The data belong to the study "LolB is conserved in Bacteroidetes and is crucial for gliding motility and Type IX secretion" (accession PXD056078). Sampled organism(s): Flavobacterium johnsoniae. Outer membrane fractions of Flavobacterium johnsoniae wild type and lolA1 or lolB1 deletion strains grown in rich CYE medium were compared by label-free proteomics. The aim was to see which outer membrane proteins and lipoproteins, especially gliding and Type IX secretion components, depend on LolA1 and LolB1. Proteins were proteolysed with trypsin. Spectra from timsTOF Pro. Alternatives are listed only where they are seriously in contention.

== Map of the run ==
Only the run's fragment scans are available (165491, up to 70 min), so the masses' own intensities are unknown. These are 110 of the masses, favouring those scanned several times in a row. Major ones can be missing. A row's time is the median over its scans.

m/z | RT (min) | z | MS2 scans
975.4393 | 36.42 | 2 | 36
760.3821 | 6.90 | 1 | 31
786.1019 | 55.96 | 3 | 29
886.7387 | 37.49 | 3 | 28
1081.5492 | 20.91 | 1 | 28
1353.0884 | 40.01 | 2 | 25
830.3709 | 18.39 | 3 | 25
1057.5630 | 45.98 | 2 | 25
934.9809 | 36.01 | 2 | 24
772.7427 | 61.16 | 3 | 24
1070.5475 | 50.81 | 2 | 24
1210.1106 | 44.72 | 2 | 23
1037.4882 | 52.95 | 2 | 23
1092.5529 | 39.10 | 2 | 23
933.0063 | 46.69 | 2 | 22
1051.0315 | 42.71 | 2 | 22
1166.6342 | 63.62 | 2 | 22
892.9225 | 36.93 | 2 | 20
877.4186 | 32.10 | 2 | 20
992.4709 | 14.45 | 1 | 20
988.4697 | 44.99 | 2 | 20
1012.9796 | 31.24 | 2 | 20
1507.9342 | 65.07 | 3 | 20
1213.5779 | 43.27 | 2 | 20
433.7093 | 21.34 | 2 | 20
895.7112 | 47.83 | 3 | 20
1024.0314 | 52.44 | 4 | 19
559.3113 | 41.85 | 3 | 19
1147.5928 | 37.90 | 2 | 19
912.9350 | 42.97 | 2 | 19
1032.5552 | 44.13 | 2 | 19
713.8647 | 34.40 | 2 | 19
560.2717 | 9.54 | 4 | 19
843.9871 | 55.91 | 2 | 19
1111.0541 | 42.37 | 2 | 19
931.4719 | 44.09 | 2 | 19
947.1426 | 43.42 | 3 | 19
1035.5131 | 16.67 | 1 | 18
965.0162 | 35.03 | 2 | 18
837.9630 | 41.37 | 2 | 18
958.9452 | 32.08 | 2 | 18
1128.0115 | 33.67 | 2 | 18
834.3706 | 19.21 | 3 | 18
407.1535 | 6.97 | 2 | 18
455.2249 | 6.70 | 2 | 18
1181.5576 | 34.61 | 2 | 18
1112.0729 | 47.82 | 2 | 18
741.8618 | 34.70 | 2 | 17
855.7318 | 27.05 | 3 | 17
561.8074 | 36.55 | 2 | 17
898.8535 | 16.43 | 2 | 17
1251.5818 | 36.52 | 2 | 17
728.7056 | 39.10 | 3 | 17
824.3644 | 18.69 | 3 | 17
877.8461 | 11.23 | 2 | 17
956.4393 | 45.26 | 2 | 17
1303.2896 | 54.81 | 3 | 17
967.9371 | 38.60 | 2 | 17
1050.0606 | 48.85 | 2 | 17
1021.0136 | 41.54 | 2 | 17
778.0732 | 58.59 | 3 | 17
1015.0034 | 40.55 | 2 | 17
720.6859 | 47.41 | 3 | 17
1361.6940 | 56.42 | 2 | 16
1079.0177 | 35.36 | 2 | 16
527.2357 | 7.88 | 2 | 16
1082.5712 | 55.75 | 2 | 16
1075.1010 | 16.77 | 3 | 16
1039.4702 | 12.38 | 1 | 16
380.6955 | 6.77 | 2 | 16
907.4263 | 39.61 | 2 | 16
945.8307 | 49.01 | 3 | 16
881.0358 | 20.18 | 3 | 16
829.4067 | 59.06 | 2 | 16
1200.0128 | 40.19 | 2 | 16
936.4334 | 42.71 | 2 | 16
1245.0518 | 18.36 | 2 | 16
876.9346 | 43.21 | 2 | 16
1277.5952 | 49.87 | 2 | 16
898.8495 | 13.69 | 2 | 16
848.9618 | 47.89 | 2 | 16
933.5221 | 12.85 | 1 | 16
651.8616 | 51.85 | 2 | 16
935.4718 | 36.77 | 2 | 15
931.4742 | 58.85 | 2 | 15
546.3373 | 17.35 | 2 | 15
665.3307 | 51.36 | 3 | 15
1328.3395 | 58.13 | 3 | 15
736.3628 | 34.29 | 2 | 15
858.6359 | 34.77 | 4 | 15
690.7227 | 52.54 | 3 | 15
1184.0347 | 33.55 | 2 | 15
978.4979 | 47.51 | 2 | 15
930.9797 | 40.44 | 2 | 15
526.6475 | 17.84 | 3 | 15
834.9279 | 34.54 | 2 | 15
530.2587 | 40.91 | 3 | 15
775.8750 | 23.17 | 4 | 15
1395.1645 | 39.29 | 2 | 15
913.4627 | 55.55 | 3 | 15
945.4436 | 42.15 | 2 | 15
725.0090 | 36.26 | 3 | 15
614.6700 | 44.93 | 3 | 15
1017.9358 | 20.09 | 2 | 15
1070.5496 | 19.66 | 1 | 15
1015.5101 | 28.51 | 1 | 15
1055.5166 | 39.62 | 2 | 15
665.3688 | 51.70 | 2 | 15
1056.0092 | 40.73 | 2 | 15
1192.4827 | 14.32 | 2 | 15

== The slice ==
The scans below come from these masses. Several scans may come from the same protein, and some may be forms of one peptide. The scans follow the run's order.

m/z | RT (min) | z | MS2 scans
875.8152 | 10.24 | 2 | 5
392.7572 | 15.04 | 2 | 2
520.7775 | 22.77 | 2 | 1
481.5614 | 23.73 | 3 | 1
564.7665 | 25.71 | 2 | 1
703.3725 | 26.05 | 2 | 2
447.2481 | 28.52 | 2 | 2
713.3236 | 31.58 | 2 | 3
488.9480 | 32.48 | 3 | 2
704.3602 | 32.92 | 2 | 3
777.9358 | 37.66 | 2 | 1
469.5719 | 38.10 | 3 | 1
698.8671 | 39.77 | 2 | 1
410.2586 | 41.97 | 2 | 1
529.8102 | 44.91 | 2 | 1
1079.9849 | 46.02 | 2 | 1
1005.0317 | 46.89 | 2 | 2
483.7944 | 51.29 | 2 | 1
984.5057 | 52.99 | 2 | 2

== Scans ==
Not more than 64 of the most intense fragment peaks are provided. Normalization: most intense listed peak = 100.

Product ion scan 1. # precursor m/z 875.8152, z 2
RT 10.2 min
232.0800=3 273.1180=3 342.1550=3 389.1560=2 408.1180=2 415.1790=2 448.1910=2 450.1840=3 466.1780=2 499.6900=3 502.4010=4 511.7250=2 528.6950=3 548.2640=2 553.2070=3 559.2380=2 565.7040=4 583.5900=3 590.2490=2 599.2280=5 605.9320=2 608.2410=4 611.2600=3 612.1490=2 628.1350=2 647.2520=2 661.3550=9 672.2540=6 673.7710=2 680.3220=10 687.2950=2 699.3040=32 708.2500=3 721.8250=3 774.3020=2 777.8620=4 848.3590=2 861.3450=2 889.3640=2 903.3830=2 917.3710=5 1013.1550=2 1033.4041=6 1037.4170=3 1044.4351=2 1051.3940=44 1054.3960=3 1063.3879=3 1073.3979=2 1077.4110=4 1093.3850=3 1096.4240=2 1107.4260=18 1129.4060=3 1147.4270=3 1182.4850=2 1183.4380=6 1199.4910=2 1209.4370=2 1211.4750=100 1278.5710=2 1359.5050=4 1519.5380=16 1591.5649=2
Top hit: unidentified

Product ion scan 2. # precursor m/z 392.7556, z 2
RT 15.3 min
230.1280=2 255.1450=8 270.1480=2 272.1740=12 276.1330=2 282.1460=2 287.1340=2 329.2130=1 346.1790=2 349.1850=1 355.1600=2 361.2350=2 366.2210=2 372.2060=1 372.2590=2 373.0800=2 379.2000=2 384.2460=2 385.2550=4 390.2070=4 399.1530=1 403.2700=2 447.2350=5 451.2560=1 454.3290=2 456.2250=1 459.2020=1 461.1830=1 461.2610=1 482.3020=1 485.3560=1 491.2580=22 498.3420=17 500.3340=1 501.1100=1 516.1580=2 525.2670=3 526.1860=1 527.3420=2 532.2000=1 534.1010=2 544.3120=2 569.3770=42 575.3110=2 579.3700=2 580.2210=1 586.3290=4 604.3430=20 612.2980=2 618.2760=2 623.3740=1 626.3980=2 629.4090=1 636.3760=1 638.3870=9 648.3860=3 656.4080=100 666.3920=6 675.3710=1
Top hit: KSALLPR
Certainty: probable, 90%
Lower-ranked matches: none
Protein: TonB-dependent siderophore receptor (Fjoh_3331, A5FEM7)
Annotated peaks:
y2-NH3 255.1450
b3-NH3 270.1480
y2 272.1740
parent-NH3(2+) 384.2460
y3 385.2550
y4 498.3420
y5 569.3770
y6 656.4080

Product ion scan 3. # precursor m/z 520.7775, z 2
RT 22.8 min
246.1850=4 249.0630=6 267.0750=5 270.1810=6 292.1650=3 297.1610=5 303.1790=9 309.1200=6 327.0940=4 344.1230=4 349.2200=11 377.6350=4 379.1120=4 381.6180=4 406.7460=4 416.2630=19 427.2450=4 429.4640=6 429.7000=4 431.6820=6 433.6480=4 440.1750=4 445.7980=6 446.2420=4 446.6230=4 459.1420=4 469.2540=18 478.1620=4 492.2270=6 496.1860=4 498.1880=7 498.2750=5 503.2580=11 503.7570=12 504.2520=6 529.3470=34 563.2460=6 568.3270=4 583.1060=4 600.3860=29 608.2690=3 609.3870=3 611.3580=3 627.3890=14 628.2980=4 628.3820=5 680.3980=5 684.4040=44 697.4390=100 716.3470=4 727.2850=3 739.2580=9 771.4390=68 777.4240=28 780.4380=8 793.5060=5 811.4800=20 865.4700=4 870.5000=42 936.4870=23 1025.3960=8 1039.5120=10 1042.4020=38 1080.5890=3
Top hit: DNNPALIGAR
Certainty: confident, 99%
Lower-ranked matches: none
Protein: TonB-dependent siderophore receptor (Fjoh_3331, A5FEM7)
Annotated peaks:
y3 303.1790
b3-NH3 327.0940
b3 344.1230
y7(2+) 349.2200
y4 416.2630
y5 529.3470
y6 600.3860
b6-NH3 608.2690
y7 697.4390
y8 811.4800
Probable second peptide in the scan: AVVSGPVQVGK (2+, m/z 520.81): b3 270.1810, y6 627.3890, y7 684.4040, y8 771.4390

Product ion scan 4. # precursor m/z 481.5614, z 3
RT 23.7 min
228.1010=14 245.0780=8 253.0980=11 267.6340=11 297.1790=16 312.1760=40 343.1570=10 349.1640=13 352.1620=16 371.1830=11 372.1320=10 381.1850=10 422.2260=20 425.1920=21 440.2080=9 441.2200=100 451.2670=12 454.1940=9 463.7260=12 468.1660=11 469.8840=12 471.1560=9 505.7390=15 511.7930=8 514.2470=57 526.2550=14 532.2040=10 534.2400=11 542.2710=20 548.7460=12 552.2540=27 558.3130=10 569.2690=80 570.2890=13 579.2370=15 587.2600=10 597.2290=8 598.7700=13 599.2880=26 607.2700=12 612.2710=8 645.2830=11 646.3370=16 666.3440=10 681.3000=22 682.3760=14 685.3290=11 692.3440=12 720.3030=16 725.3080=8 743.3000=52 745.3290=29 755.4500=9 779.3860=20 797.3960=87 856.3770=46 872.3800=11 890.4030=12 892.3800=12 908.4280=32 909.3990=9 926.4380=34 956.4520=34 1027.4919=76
Top hit: QTWTEDLQEHR
Certainty: confident, 99%
Lower-ranked matches: none
Protein: TonB-dependent siderophore receptor (Fjoh_3331, A5FEM7)
Annotated peaks:
internal ED 245.0780
y2 312.1760
y3 441.2200
y7(2+) 463.7260
y8-NH3(2+) 505.7390
y8(2+) 514.2470
internal WTED 532.2040
y4-NH3 552.2540
y4 569.2690
y9-NH3(2+) 598.7700
y5 682.3760
b6-H2O 743.3000
y6-H2O 779.3860
y6 797.3960
b7-H2O 856.3770
y7-H2O 908.4280
y7-NH3 909.3990
y7 926.4380
y8 1027.4919

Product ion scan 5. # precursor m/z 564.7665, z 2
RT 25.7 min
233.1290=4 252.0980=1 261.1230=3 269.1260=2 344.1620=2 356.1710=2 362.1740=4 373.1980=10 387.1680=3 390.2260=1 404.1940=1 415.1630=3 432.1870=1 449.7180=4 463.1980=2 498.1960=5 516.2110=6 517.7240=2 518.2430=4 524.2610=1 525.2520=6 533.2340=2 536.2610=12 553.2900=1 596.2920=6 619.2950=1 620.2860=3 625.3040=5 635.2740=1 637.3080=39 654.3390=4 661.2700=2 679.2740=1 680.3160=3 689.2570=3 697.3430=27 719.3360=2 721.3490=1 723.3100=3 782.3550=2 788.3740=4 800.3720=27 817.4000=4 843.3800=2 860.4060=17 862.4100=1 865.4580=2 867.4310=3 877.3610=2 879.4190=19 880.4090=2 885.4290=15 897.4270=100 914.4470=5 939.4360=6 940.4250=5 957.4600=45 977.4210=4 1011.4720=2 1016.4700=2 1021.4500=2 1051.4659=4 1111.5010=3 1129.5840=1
Top hit: unknown

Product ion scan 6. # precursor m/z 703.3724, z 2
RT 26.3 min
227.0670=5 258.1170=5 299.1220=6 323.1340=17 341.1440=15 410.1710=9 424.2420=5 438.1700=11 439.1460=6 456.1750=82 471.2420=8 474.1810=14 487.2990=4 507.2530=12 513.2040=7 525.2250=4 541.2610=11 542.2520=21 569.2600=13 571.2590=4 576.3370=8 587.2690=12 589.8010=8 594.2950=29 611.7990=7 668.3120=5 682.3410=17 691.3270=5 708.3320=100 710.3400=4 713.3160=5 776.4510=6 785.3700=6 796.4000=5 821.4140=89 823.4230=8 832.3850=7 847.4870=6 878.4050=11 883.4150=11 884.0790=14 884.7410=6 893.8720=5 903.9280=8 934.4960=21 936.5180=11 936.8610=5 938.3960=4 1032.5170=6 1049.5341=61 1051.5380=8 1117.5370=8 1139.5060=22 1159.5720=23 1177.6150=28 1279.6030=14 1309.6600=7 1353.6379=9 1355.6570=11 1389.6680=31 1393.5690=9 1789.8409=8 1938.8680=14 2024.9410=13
Top hit: unassigned
Some peaks fit a peptide that may have been co-isolated: ETQDLLNSC[Carbamidomethyl]TVK (2+, m/z 704.34): b4 474.1810, b5 587.2690, y5 594.2950, y6 708.3320, y7 821.4140, y9 1049.5341

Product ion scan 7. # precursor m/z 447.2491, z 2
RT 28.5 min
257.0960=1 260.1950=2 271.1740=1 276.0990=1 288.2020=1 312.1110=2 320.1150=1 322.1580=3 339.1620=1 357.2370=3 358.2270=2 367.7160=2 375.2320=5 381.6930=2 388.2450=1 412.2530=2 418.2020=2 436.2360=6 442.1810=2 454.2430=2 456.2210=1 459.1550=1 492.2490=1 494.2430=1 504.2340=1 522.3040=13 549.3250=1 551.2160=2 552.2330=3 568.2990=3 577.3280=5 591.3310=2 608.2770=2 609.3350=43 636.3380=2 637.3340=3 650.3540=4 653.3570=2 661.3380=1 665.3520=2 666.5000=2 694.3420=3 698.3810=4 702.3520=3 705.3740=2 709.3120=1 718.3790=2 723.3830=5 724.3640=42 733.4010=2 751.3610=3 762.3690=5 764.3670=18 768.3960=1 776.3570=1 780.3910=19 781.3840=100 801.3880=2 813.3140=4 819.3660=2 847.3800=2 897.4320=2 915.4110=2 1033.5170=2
Top hit: IGSSIFGGR
Certainty: likely, 75%
Lower-ranked matches: anything else (unlikely, 25%)
Protein: Pyridoxal phosphate homeostasis protein (SAMN05444388_104129, A0A1M5MDT1), if the peptide is right
Annotated peaks:
y8-H2O(2+) 381.6930
y4 436.2360
y5 549.3250
y6 636.3380
y7-H2O 705.3740
y7 723.3830
y8 780.3910
Probable second peptide in the scan: LGDSFSIR (2+, m/z 447.74): y4 522.3040, y5 609.3350, y6 724.3640, y7 781.3840

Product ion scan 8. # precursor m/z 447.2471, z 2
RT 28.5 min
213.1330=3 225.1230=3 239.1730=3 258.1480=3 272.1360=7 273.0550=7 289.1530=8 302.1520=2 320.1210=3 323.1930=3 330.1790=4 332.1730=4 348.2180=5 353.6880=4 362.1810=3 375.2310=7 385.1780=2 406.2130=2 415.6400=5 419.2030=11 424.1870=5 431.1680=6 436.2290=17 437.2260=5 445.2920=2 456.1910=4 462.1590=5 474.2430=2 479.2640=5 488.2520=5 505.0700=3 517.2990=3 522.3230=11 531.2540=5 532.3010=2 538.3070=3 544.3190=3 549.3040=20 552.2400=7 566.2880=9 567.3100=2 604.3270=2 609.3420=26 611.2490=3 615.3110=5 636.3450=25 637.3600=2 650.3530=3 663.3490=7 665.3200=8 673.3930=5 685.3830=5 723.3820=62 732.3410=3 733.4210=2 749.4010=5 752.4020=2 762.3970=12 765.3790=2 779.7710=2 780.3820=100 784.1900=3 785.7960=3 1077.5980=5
Top hit: IGSSIFGGR
Certainty: likely, 75%
Lower-ranked matches: anything else (unlikely, 25%)
Protein: Pyridoxal phosphate homeostasis protein (SAMN05444388_104129, A0A1M5MDT1), if the peptide is right
Annotated peaks:
b3 258.1480
y3-NH3 272.1360
y4-NH3 419.2030
y4 436.2290
y5 549.3040
y6 636.3450
y7 723.3820
y8-H2O 762.3970

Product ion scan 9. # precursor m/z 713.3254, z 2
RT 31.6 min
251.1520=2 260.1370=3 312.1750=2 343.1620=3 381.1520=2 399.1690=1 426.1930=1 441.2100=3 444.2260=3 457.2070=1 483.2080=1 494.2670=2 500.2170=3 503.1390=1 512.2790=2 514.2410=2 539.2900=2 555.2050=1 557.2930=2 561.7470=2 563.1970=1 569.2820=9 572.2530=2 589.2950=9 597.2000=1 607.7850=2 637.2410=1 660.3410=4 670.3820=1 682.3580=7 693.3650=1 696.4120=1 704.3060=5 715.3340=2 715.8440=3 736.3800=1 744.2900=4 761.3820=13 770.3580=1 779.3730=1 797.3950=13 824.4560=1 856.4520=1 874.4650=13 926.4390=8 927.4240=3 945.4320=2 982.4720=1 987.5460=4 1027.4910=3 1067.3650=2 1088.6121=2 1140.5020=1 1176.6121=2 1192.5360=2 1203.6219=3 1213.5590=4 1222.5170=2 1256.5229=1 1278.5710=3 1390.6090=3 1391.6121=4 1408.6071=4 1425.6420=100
Compared with scan 4, this peptide measures about 17.03 Da lighter. Recurring here: that scan's y2, y4, y6, y7, y8 and y8(2+).
Top hit: [Gln->pyro-Glu]-QTWTEDLQEHR
Certainty: confident, 99%
Lower-ranked matches: none
Protein: TonB-dependent siderophore receptor (Fjoh_3331, A5FEM7)
Annotated peaks:
y2 312.1750
b3-H2O 381.1520
b3 399.1690
b4 500.2170
y8(2+) 514.2410
y4 569.2820
y5 682.3580
b6 744.2900
y6-H2O 779.3730
y6 797.3950
y7 926.4390
y8 1027.4910
y9 1213.5590
parent 1425.6420

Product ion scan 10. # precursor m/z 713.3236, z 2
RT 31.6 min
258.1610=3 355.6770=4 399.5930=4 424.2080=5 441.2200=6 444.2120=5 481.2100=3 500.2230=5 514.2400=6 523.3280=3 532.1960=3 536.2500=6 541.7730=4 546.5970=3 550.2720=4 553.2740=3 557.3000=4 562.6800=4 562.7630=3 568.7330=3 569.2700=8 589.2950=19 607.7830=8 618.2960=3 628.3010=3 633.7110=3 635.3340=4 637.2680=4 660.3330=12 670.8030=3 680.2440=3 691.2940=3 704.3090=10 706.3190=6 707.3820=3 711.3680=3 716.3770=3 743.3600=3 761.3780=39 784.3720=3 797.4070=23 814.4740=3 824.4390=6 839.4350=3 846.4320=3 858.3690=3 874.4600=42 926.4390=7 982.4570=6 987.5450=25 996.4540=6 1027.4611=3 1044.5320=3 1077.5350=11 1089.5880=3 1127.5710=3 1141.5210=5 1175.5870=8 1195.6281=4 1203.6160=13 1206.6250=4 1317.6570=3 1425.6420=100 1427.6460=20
Same precursor as scan 9 and at about the same time. The peaks in common include scan 9's b4, y4, y7 and y8(2+).
Top hit: [Gln->pyro-Glu]-QTWTEDLQEHR
Certainty: probable, 90%
Lower-ranked matches: none
Protein: TonB-dependent siderophore receptor (Fjoh_3331, A5FEM7)
Annotated peaks:
y3 441.2200
b4 500.2230
y8(2+) 514.2400
y4 569.2700
parent-H2O(2+) 704.3090
y7 926.4390
y8 1027.4611
parent 1425.6420

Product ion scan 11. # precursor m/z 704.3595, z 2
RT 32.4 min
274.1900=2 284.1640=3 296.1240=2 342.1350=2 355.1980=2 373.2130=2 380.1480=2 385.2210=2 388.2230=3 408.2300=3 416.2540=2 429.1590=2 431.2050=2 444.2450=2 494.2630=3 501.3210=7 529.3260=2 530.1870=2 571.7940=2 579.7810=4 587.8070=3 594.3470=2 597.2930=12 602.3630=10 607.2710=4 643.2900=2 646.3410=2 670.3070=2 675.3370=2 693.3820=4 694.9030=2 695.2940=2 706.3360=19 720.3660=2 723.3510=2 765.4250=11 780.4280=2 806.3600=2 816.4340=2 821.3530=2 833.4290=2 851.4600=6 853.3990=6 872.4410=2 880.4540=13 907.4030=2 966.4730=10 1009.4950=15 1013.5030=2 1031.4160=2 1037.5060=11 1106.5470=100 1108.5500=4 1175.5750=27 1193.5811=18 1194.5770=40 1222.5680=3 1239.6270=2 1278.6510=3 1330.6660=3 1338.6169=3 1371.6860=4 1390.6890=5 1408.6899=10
Top hit: ITSPEDYTLNVR
Certainty: possible, 50%
Lower-ranked matches: LTSPEDYTLNVR (possible, 50%)
The I/L forms fit the peaks equally well.
Protein: TonB-dependent siderophore receptor (Fjoh_3331, A5FEM7)
Annotated peaks (best match):
y2 274.1900
b3-H2O 284.1640
internal DYT 380.1480
internal SPED 429.1590
y10(2+) 597.2930
y5 602.3630
b6 643.2900
y6 765.4250
b7 806.3600
y7 880.4540
b8 907.4030
y8 1009.4950
y9 1106.5470
y10-H2O 1175.5750
y10 1193.5811
Probable second peptide in the scan: TASLAIMNNPSYK (2+, m/z 705.36): b5 444.2450, y4 494.2630, y8 966.4730, b10 1013.5030, y9 1037.5060

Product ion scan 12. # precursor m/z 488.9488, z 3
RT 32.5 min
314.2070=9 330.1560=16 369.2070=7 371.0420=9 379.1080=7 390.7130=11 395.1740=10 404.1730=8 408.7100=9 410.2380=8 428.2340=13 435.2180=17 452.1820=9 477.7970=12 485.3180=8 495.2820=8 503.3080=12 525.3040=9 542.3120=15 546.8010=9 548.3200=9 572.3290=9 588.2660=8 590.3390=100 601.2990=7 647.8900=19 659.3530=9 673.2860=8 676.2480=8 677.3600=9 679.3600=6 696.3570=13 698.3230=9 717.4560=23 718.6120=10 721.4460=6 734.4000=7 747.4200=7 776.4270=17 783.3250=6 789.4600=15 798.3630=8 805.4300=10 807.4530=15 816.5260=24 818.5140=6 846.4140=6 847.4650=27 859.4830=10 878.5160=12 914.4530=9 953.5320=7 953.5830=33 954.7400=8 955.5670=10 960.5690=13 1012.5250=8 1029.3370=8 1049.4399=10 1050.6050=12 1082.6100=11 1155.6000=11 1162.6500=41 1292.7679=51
Top hit: ATLPEHVTLVAVSK
Certainty: probable, 90%
Lower-ranked matches: none
Protein: Pyridoxal phosphate homeostasis protein (SAMN05444388_104129, A0A1M5MDT1)
Annotated peaks:
internal VTL 314.2070
y5-H2O 485.3180
y11(2+) 590.3390
y7 717.4560
y8 816.5260
y9 953.5830
y11-NH3 1162.6500
y12 1292.7679

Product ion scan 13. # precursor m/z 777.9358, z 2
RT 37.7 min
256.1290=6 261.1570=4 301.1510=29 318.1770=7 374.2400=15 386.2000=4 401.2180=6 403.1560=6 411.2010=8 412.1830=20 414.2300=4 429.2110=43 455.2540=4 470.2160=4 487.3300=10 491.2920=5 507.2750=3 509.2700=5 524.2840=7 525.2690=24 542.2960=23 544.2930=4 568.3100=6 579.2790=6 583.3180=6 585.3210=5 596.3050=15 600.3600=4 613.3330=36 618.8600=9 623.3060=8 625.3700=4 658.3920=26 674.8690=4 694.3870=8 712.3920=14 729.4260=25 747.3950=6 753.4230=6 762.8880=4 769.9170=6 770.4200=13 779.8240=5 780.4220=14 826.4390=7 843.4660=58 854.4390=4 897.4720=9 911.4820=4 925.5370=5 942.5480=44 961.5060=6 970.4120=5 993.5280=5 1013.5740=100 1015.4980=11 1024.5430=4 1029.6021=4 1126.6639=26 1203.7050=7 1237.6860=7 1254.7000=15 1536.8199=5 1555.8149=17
Top hit: SNVQIAVNAGNLLNK
Certainty: confident, 99%
Lower-ranked matches: none
Protein: TonB-dependent siderophore receptor (Fjoh_3331, A5FEM7)
Annotated peaks:
y2 261.1570
b3 301.1510
y3 374.2400
a4 401.2180
b4-H2O 411.2010
b4-NH3 412.1830
b4 429.2110
y4 487.3300
b5-H2O 524.2840
b5-NH3 525.2690
b5 542.2960
b6-NH3 596.3050
b6 613.3330
y6 658.3920
b7-H2O 694.3870
b7 712.3920
y7 729.4260
b8 826.4390
y8 843.4660
b9 897.4720
y9 942.5480
y10 1013.5740
y11 1126.6639
y12-NH3 1237.6860
y12 1254.7000

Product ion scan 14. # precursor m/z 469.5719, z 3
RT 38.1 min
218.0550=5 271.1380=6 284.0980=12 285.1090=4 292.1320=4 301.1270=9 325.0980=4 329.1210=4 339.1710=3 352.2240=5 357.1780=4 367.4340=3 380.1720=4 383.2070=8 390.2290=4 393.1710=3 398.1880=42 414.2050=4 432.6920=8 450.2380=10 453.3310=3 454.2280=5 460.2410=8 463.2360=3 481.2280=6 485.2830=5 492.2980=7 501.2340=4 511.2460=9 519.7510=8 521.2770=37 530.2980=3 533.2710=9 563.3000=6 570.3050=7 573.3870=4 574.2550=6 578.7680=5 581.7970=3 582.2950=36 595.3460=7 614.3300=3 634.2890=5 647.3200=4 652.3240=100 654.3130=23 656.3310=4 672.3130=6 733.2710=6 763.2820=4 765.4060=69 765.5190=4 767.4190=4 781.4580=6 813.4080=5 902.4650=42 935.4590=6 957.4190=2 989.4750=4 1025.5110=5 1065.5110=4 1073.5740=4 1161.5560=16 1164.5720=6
Top hit: LMPYHIMAGAFR
Certainty: confident, 99%
Lower-ranked matches: none
Protein: Sporulation protein (BKM63_06010, A0A1J7BUP3)
Annotated peaks:
internal YH 301.1270
y7(2+) 383.2070
y4 450.2380
y5 521.2770
y9(2+) 533.2710
y10(2+) 581.7970
y11(2+) 647.3200
y6 652.3240
y7 765.4060
y8 902.4650
y9 1065.5110

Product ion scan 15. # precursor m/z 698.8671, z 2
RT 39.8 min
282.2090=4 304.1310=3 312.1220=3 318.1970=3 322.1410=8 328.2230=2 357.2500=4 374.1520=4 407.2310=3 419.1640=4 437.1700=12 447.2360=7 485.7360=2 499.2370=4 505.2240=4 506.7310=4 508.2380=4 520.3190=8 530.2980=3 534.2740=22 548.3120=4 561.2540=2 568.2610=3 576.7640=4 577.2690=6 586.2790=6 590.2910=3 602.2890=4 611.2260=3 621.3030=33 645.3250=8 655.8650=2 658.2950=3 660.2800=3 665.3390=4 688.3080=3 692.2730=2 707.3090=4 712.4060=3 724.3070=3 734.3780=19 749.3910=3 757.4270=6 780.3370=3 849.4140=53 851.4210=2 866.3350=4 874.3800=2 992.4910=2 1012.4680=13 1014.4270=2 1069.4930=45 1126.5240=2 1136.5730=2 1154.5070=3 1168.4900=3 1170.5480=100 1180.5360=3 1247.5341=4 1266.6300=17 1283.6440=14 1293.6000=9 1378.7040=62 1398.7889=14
Top hit: LLTGYDLSSWNK
Certainty: probable, 90%
Lower-ranked matches: none
Protein: TonB-dependent siderophore receptor (Fjoh_3331, A5FEM7)
Annotated peaks:
internal TGY-H2O 304.1310
internal TGY 322.1410
b3 328.2230
internal TGYD 437.1700
y3 447.2360
y8(2+) 506.7310
a5 520.3190
b5-H2O 530.2980
y4 534.2740
b5 548.3120
y10-H2O(2+) 576.7640
y10-NH3(2+) 577.2690
y5 621.3030
b6-H2O 645.3250
y6 734.3780
y7 849.4140
y8 1012.4680
y9 1069.4930
b10 1136.5730
y10 1170.5480
y11 1283.6440

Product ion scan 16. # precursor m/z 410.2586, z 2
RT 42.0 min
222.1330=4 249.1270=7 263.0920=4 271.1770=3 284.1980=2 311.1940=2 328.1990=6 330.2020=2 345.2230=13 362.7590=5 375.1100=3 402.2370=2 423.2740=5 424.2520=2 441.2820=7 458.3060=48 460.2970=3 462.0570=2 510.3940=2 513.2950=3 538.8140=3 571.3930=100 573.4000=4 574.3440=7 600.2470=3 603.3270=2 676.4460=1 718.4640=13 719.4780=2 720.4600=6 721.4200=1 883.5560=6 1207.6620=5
Top hit: TFLLGLR
Certainty: confident, 99%
Lower-ranked matches: none
Protein: TonB-dependent siderophore receptor (Fjoh_3331, A5FEM7)
Annotated peaks:
b2 249.1270
y2-NH3 271.1770
internal LLG 284.1980
y3-NH3 328.1990
y3 345.2230
y4-NH3 441.2820
y4 458.3060
y5 571.3930
y6 718.4640

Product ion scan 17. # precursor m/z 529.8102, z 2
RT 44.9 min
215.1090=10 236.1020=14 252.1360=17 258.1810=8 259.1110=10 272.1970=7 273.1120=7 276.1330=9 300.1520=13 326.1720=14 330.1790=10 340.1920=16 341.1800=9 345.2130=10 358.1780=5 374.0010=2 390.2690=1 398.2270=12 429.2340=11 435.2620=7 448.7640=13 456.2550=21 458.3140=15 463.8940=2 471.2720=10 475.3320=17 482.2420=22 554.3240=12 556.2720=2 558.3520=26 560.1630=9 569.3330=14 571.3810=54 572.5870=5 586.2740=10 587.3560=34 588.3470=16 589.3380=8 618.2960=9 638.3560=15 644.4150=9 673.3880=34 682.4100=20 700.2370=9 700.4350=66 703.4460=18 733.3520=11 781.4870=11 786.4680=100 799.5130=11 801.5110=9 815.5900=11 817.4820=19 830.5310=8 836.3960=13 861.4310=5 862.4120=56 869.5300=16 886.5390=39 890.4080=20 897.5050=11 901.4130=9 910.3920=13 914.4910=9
Top hit: ATSVLELLGR
Certainty: confident, 99%
Lower-ranked matches: none
Protein: ATP-binding protein (Fjoh_3535, A5FE16)
Annotated peaks:
b4-H2O 341.1800
y8-NH3(2+) 435.2620
y4 458.3140
y5-H2O 569.3330
y5 587.3560
y6 700.4350
y7-H2O 781.4870
y7 799.5130
y8-NH3 869.5300
y8 886.5390

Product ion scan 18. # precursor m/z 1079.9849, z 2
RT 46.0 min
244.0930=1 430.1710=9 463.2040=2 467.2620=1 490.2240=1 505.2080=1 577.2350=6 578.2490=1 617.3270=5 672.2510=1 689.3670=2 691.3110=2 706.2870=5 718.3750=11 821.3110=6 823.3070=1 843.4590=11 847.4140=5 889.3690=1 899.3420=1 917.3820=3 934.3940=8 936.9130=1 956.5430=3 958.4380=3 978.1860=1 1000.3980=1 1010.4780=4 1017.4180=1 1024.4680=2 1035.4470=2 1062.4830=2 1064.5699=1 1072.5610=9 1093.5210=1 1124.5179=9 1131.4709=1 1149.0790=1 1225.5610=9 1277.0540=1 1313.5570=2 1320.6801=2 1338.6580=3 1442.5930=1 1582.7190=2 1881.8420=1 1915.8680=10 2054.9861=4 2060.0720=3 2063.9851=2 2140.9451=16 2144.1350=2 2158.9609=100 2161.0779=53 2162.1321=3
Top hit: NEWFEDITNYETNNELK
Certainty: confident, 99%
Lower-ranked matches: none
Protein: TonB-dependent siderophore receptor (Fjoh_3331, A5FEM7)
Annotated peaks:
b2 244.0930
b3 430.1710
b4 577.2350
y5 617.3270
b5 706.2870
y6 718.3750
b6 821.3110
y7 847.4140
b7 934.3940
y15(2+) 958.4380
y8 1010.4780
b8-H2O 1017.4180
b8 1035.4470
y9 1124.5179
b9-H2O 1131.4709
y10 1225.5610
y11 1338.6580
y13 1582.7190
y15 1915.8680
parent 2158.9609

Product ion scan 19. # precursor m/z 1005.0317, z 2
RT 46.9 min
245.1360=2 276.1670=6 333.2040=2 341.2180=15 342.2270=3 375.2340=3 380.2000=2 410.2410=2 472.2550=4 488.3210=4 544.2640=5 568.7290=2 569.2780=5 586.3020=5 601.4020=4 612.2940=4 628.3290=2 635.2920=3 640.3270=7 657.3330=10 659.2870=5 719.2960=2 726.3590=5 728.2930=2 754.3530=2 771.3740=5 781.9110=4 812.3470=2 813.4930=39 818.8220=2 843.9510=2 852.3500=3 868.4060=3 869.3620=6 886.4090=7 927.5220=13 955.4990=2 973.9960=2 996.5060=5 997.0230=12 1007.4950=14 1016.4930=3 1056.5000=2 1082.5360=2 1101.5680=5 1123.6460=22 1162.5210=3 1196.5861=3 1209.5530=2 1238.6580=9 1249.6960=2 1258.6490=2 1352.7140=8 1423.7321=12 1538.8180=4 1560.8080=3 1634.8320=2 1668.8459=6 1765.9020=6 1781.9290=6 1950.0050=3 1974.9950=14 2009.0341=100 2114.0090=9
Top hit: NILMNANDPVNPDLLVTR
Certainty: confident, 99%
Lower-ranked matches: none
Protein: TonB-dependent siderophore receptor (Fjoh_3331, A5FEM7)
Annotated peaks:
y2 276.1670
b3 341.2180
y3 375.2340
b4 472.2550
y4 488.3210
b5-NH3 569.2780
b5 586.3020
y5 601.4020
b6 657.3330
b7-NH3 754.3530
b7 771.3740
y7 813.4930
b8-H2O 868.4060
b8 886.4090
y8 927.5220
parent-NH3(2+) 996.5060
b10 1082.5360
y10 1123.6460
b11 1196.5861
y11 1238.6580
y12 1352.7140
y13 1423.7321
b15 1634.8320
y15 1668.8459
y16 1781.9290
parent 2009.0341

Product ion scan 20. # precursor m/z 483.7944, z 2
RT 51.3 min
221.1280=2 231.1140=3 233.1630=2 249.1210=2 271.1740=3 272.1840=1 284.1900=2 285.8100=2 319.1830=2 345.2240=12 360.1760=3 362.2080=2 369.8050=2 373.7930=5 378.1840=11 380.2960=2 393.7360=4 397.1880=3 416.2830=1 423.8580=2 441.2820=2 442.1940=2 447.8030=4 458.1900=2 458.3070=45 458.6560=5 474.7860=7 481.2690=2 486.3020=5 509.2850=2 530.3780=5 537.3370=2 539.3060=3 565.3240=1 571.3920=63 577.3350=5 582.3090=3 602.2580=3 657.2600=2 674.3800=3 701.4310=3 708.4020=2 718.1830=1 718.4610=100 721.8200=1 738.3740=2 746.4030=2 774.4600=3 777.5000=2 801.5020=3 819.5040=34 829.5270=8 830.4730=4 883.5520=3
Relative to scan 16, the neutral mass is about 147.07 Da heavier. The peaks in common include scan 16's y3, y4, y5 and y6.
Top hit: FTFLLGLR
Certainty: confident, 99%
Lower-ranked matches: none
Protein: TonB-dependent siderophore receptor (Fjoh_3331, A5FEM7)
Annotated peaks:
a2 221.1280
b2-H2O 231.1140
b2 249.1210
y2-NH3 271.1740
y3 345.2240
internal TFL 362.2080
b3-H2O 378.1840
y4-NH3 441.2820
y4 458.3070
parent-H2O(2+) 474.7860
y5 571.3920
y6-NH3 701.4310
y6 718.4610
b7-H2O 774.4600
y7-H2O 801.5020
y7 819.5040

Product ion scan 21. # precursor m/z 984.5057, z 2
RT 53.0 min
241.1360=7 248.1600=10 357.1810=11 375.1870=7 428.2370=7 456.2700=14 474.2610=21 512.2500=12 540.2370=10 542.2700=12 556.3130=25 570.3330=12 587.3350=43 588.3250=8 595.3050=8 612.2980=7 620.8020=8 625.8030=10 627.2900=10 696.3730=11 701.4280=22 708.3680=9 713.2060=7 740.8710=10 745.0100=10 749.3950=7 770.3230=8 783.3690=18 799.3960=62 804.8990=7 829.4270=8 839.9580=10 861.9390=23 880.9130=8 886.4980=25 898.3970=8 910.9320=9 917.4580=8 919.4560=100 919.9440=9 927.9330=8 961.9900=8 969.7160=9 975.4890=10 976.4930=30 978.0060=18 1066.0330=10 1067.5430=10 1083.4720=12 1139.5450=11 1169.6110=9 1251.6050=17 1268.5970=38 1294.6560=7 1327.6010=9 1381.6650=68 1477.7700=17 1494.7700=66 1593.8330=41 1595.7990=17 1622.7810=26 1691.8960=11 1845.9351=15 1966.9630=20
Top hit: EIQKGENPDAWILVENL
Certainty: confident, 98%
Lower-ranked matches: none
Protein: Sporulation protein (BKM63_06010, A0A1J7BUP3)
Annotated peaks:
y3-H2O 357.1810
y3 375.1870
y4 474.2610
b5 556.3130
y5 587.3350
b11-H2O(2+) 625.8030
internal PDAWIL 696.3730
b7 799.3960
b15(2+) 861.9390
y7 886.4980
parent-H2O(2+) 975.4890
y10 1169.6110
b11 1268.5970
b12 1381.6650
b13 1494.7700
b14 1593.8330

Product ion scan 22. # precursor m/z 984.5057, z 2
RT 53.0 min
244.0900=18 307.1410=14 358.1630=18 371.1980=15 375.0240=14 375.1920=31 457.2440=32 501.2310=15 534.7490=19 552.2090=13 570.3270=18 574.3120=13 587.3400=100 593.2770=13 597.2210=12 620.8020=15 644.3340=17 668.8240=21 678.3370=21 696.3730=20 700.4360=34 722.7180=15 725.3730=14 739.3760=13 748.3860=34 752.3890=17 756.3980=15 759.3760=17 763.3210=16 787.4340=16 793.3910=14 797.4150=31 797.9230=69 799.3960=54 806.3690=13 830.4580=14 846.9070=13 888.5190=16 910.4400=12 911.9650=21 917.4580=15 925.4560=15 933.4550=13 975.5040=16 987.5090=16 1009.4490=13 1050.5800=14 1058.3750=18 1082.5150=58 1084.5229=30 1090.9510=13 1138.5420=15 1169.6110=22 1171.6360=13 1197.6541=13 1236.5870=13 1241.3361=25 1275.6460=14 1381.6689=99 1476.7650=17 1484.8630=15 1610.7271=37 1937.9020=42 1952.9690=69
The same precursor as scan 21 and at about the same time. Recurring here: that scan's b7, b12, y3, y5 and y10.
Top hit: EIQKGENPDAWILVENL
Certainty: probable, 90%
Lower-ranked matches: none
Protein: Sporulation protein (BKM63_06010, A0A1J7BUP3)
Annotated peaks:
y3-NH3 358.1630
b3 371.1980
y3 375.1920
y5 587.3400
internal PDAWIL 696.3730
y6 700.4360
b13-NH3(2+) 739.3760
b14(2+) 797.4150
b7 799.3960
b16-NH3(2+) 910.4400
parent-H2O(2+) 975.5040
b10 1082.5150
y10 1169.6110
b12 1381.6689
b13-H2O 1476.7650

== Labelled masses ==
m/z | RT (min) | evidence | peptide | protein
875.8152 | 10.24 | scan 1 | no label | -
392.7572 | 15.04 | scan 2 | KSALLPR | TonB-dependent siderophore receptor (A5FEM7)
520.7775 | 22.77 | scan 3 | DNNPALIGAR | TonB-dependent siderophore receptor (A5FEM7)
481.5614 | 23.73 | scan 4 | QTWTEDLQEHR | TonB-dependent siderophore receptor (A5FEM7)
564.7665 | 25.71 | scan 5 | no label | -
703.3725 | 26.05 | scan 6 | no label | -
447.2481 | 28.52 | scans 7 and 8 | IGSSIFGGR (uncertain) | Pyridoxal phosphate homeostasis protein (A0A1M5MDT1), if the peptide is right
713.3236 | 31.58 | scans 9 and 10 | [Gln->pyro-Glu]-QTWTEDLQEHR | TonB-dependent siderophore receptor (A5FEM7)
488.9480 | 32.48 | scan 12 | ATLPEHVTLVAVSK | Pyridoxal phosphate homeostasis protein (A0A1M5MDT1)
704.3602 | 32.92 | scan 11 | ITSPEDYTLNVR (I or L uncertain) | TonB-dependent siderophore receptor (A5FEM7)
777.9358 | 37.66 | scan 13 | SNVQIAVNAGNLLNK | TonB-dependent siderophore receptor (A5FEM7)
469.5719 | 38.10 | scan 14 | LMPYHIMAGAFR | Sporulation protein (A0A1J7BUP3)
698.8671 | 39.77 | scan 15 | LLTGYDLSSWNK | TonB-dependent siderophore receptor (A5FEM7)
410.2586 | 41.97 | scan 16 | TFLLGLR | TonB-dependent siderophore receptor (A5FEM7)
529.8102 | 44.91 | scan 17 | ATSVLELLGR | ATP-binding protein (A5FE16)
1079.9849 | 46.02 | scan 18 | NEWFEDITNYETNNELK | TonB-dependent siderophore receptor (A5FEM7)
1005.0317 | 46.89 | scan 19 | NILMNANDPVNPDLLVTR | TonB-dependent siderophore receptor (A5FEM7)
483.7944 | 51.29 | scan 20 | FTFLLGLR | TonB-dependent siderophore receptor (A5FEM7)
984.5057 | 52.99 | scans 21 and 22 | EIQKGENPDAWILVENL | Sporulation protein (A0A1J7BUP3)

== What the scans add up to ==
- Scans 2, 3, 4, 9, 10, 11, 13, 15, 16, 18, 19 and 20: 10 peptides of TonB-dependent siderophore receptor (Fjoh_3331, A5FEM7). These scans cover residues 322-332, 383-394, 452-463, 487-511, 514-520, 597-614, 650-659 and 724-738 of its 766 residues.
- Scans 14, 21 and 22: 2 peptides of Sporulation protein (BKM63_06010, A0A1J7BUP3). These scans cover residues 244-255 and 304-320 of its 320 residues.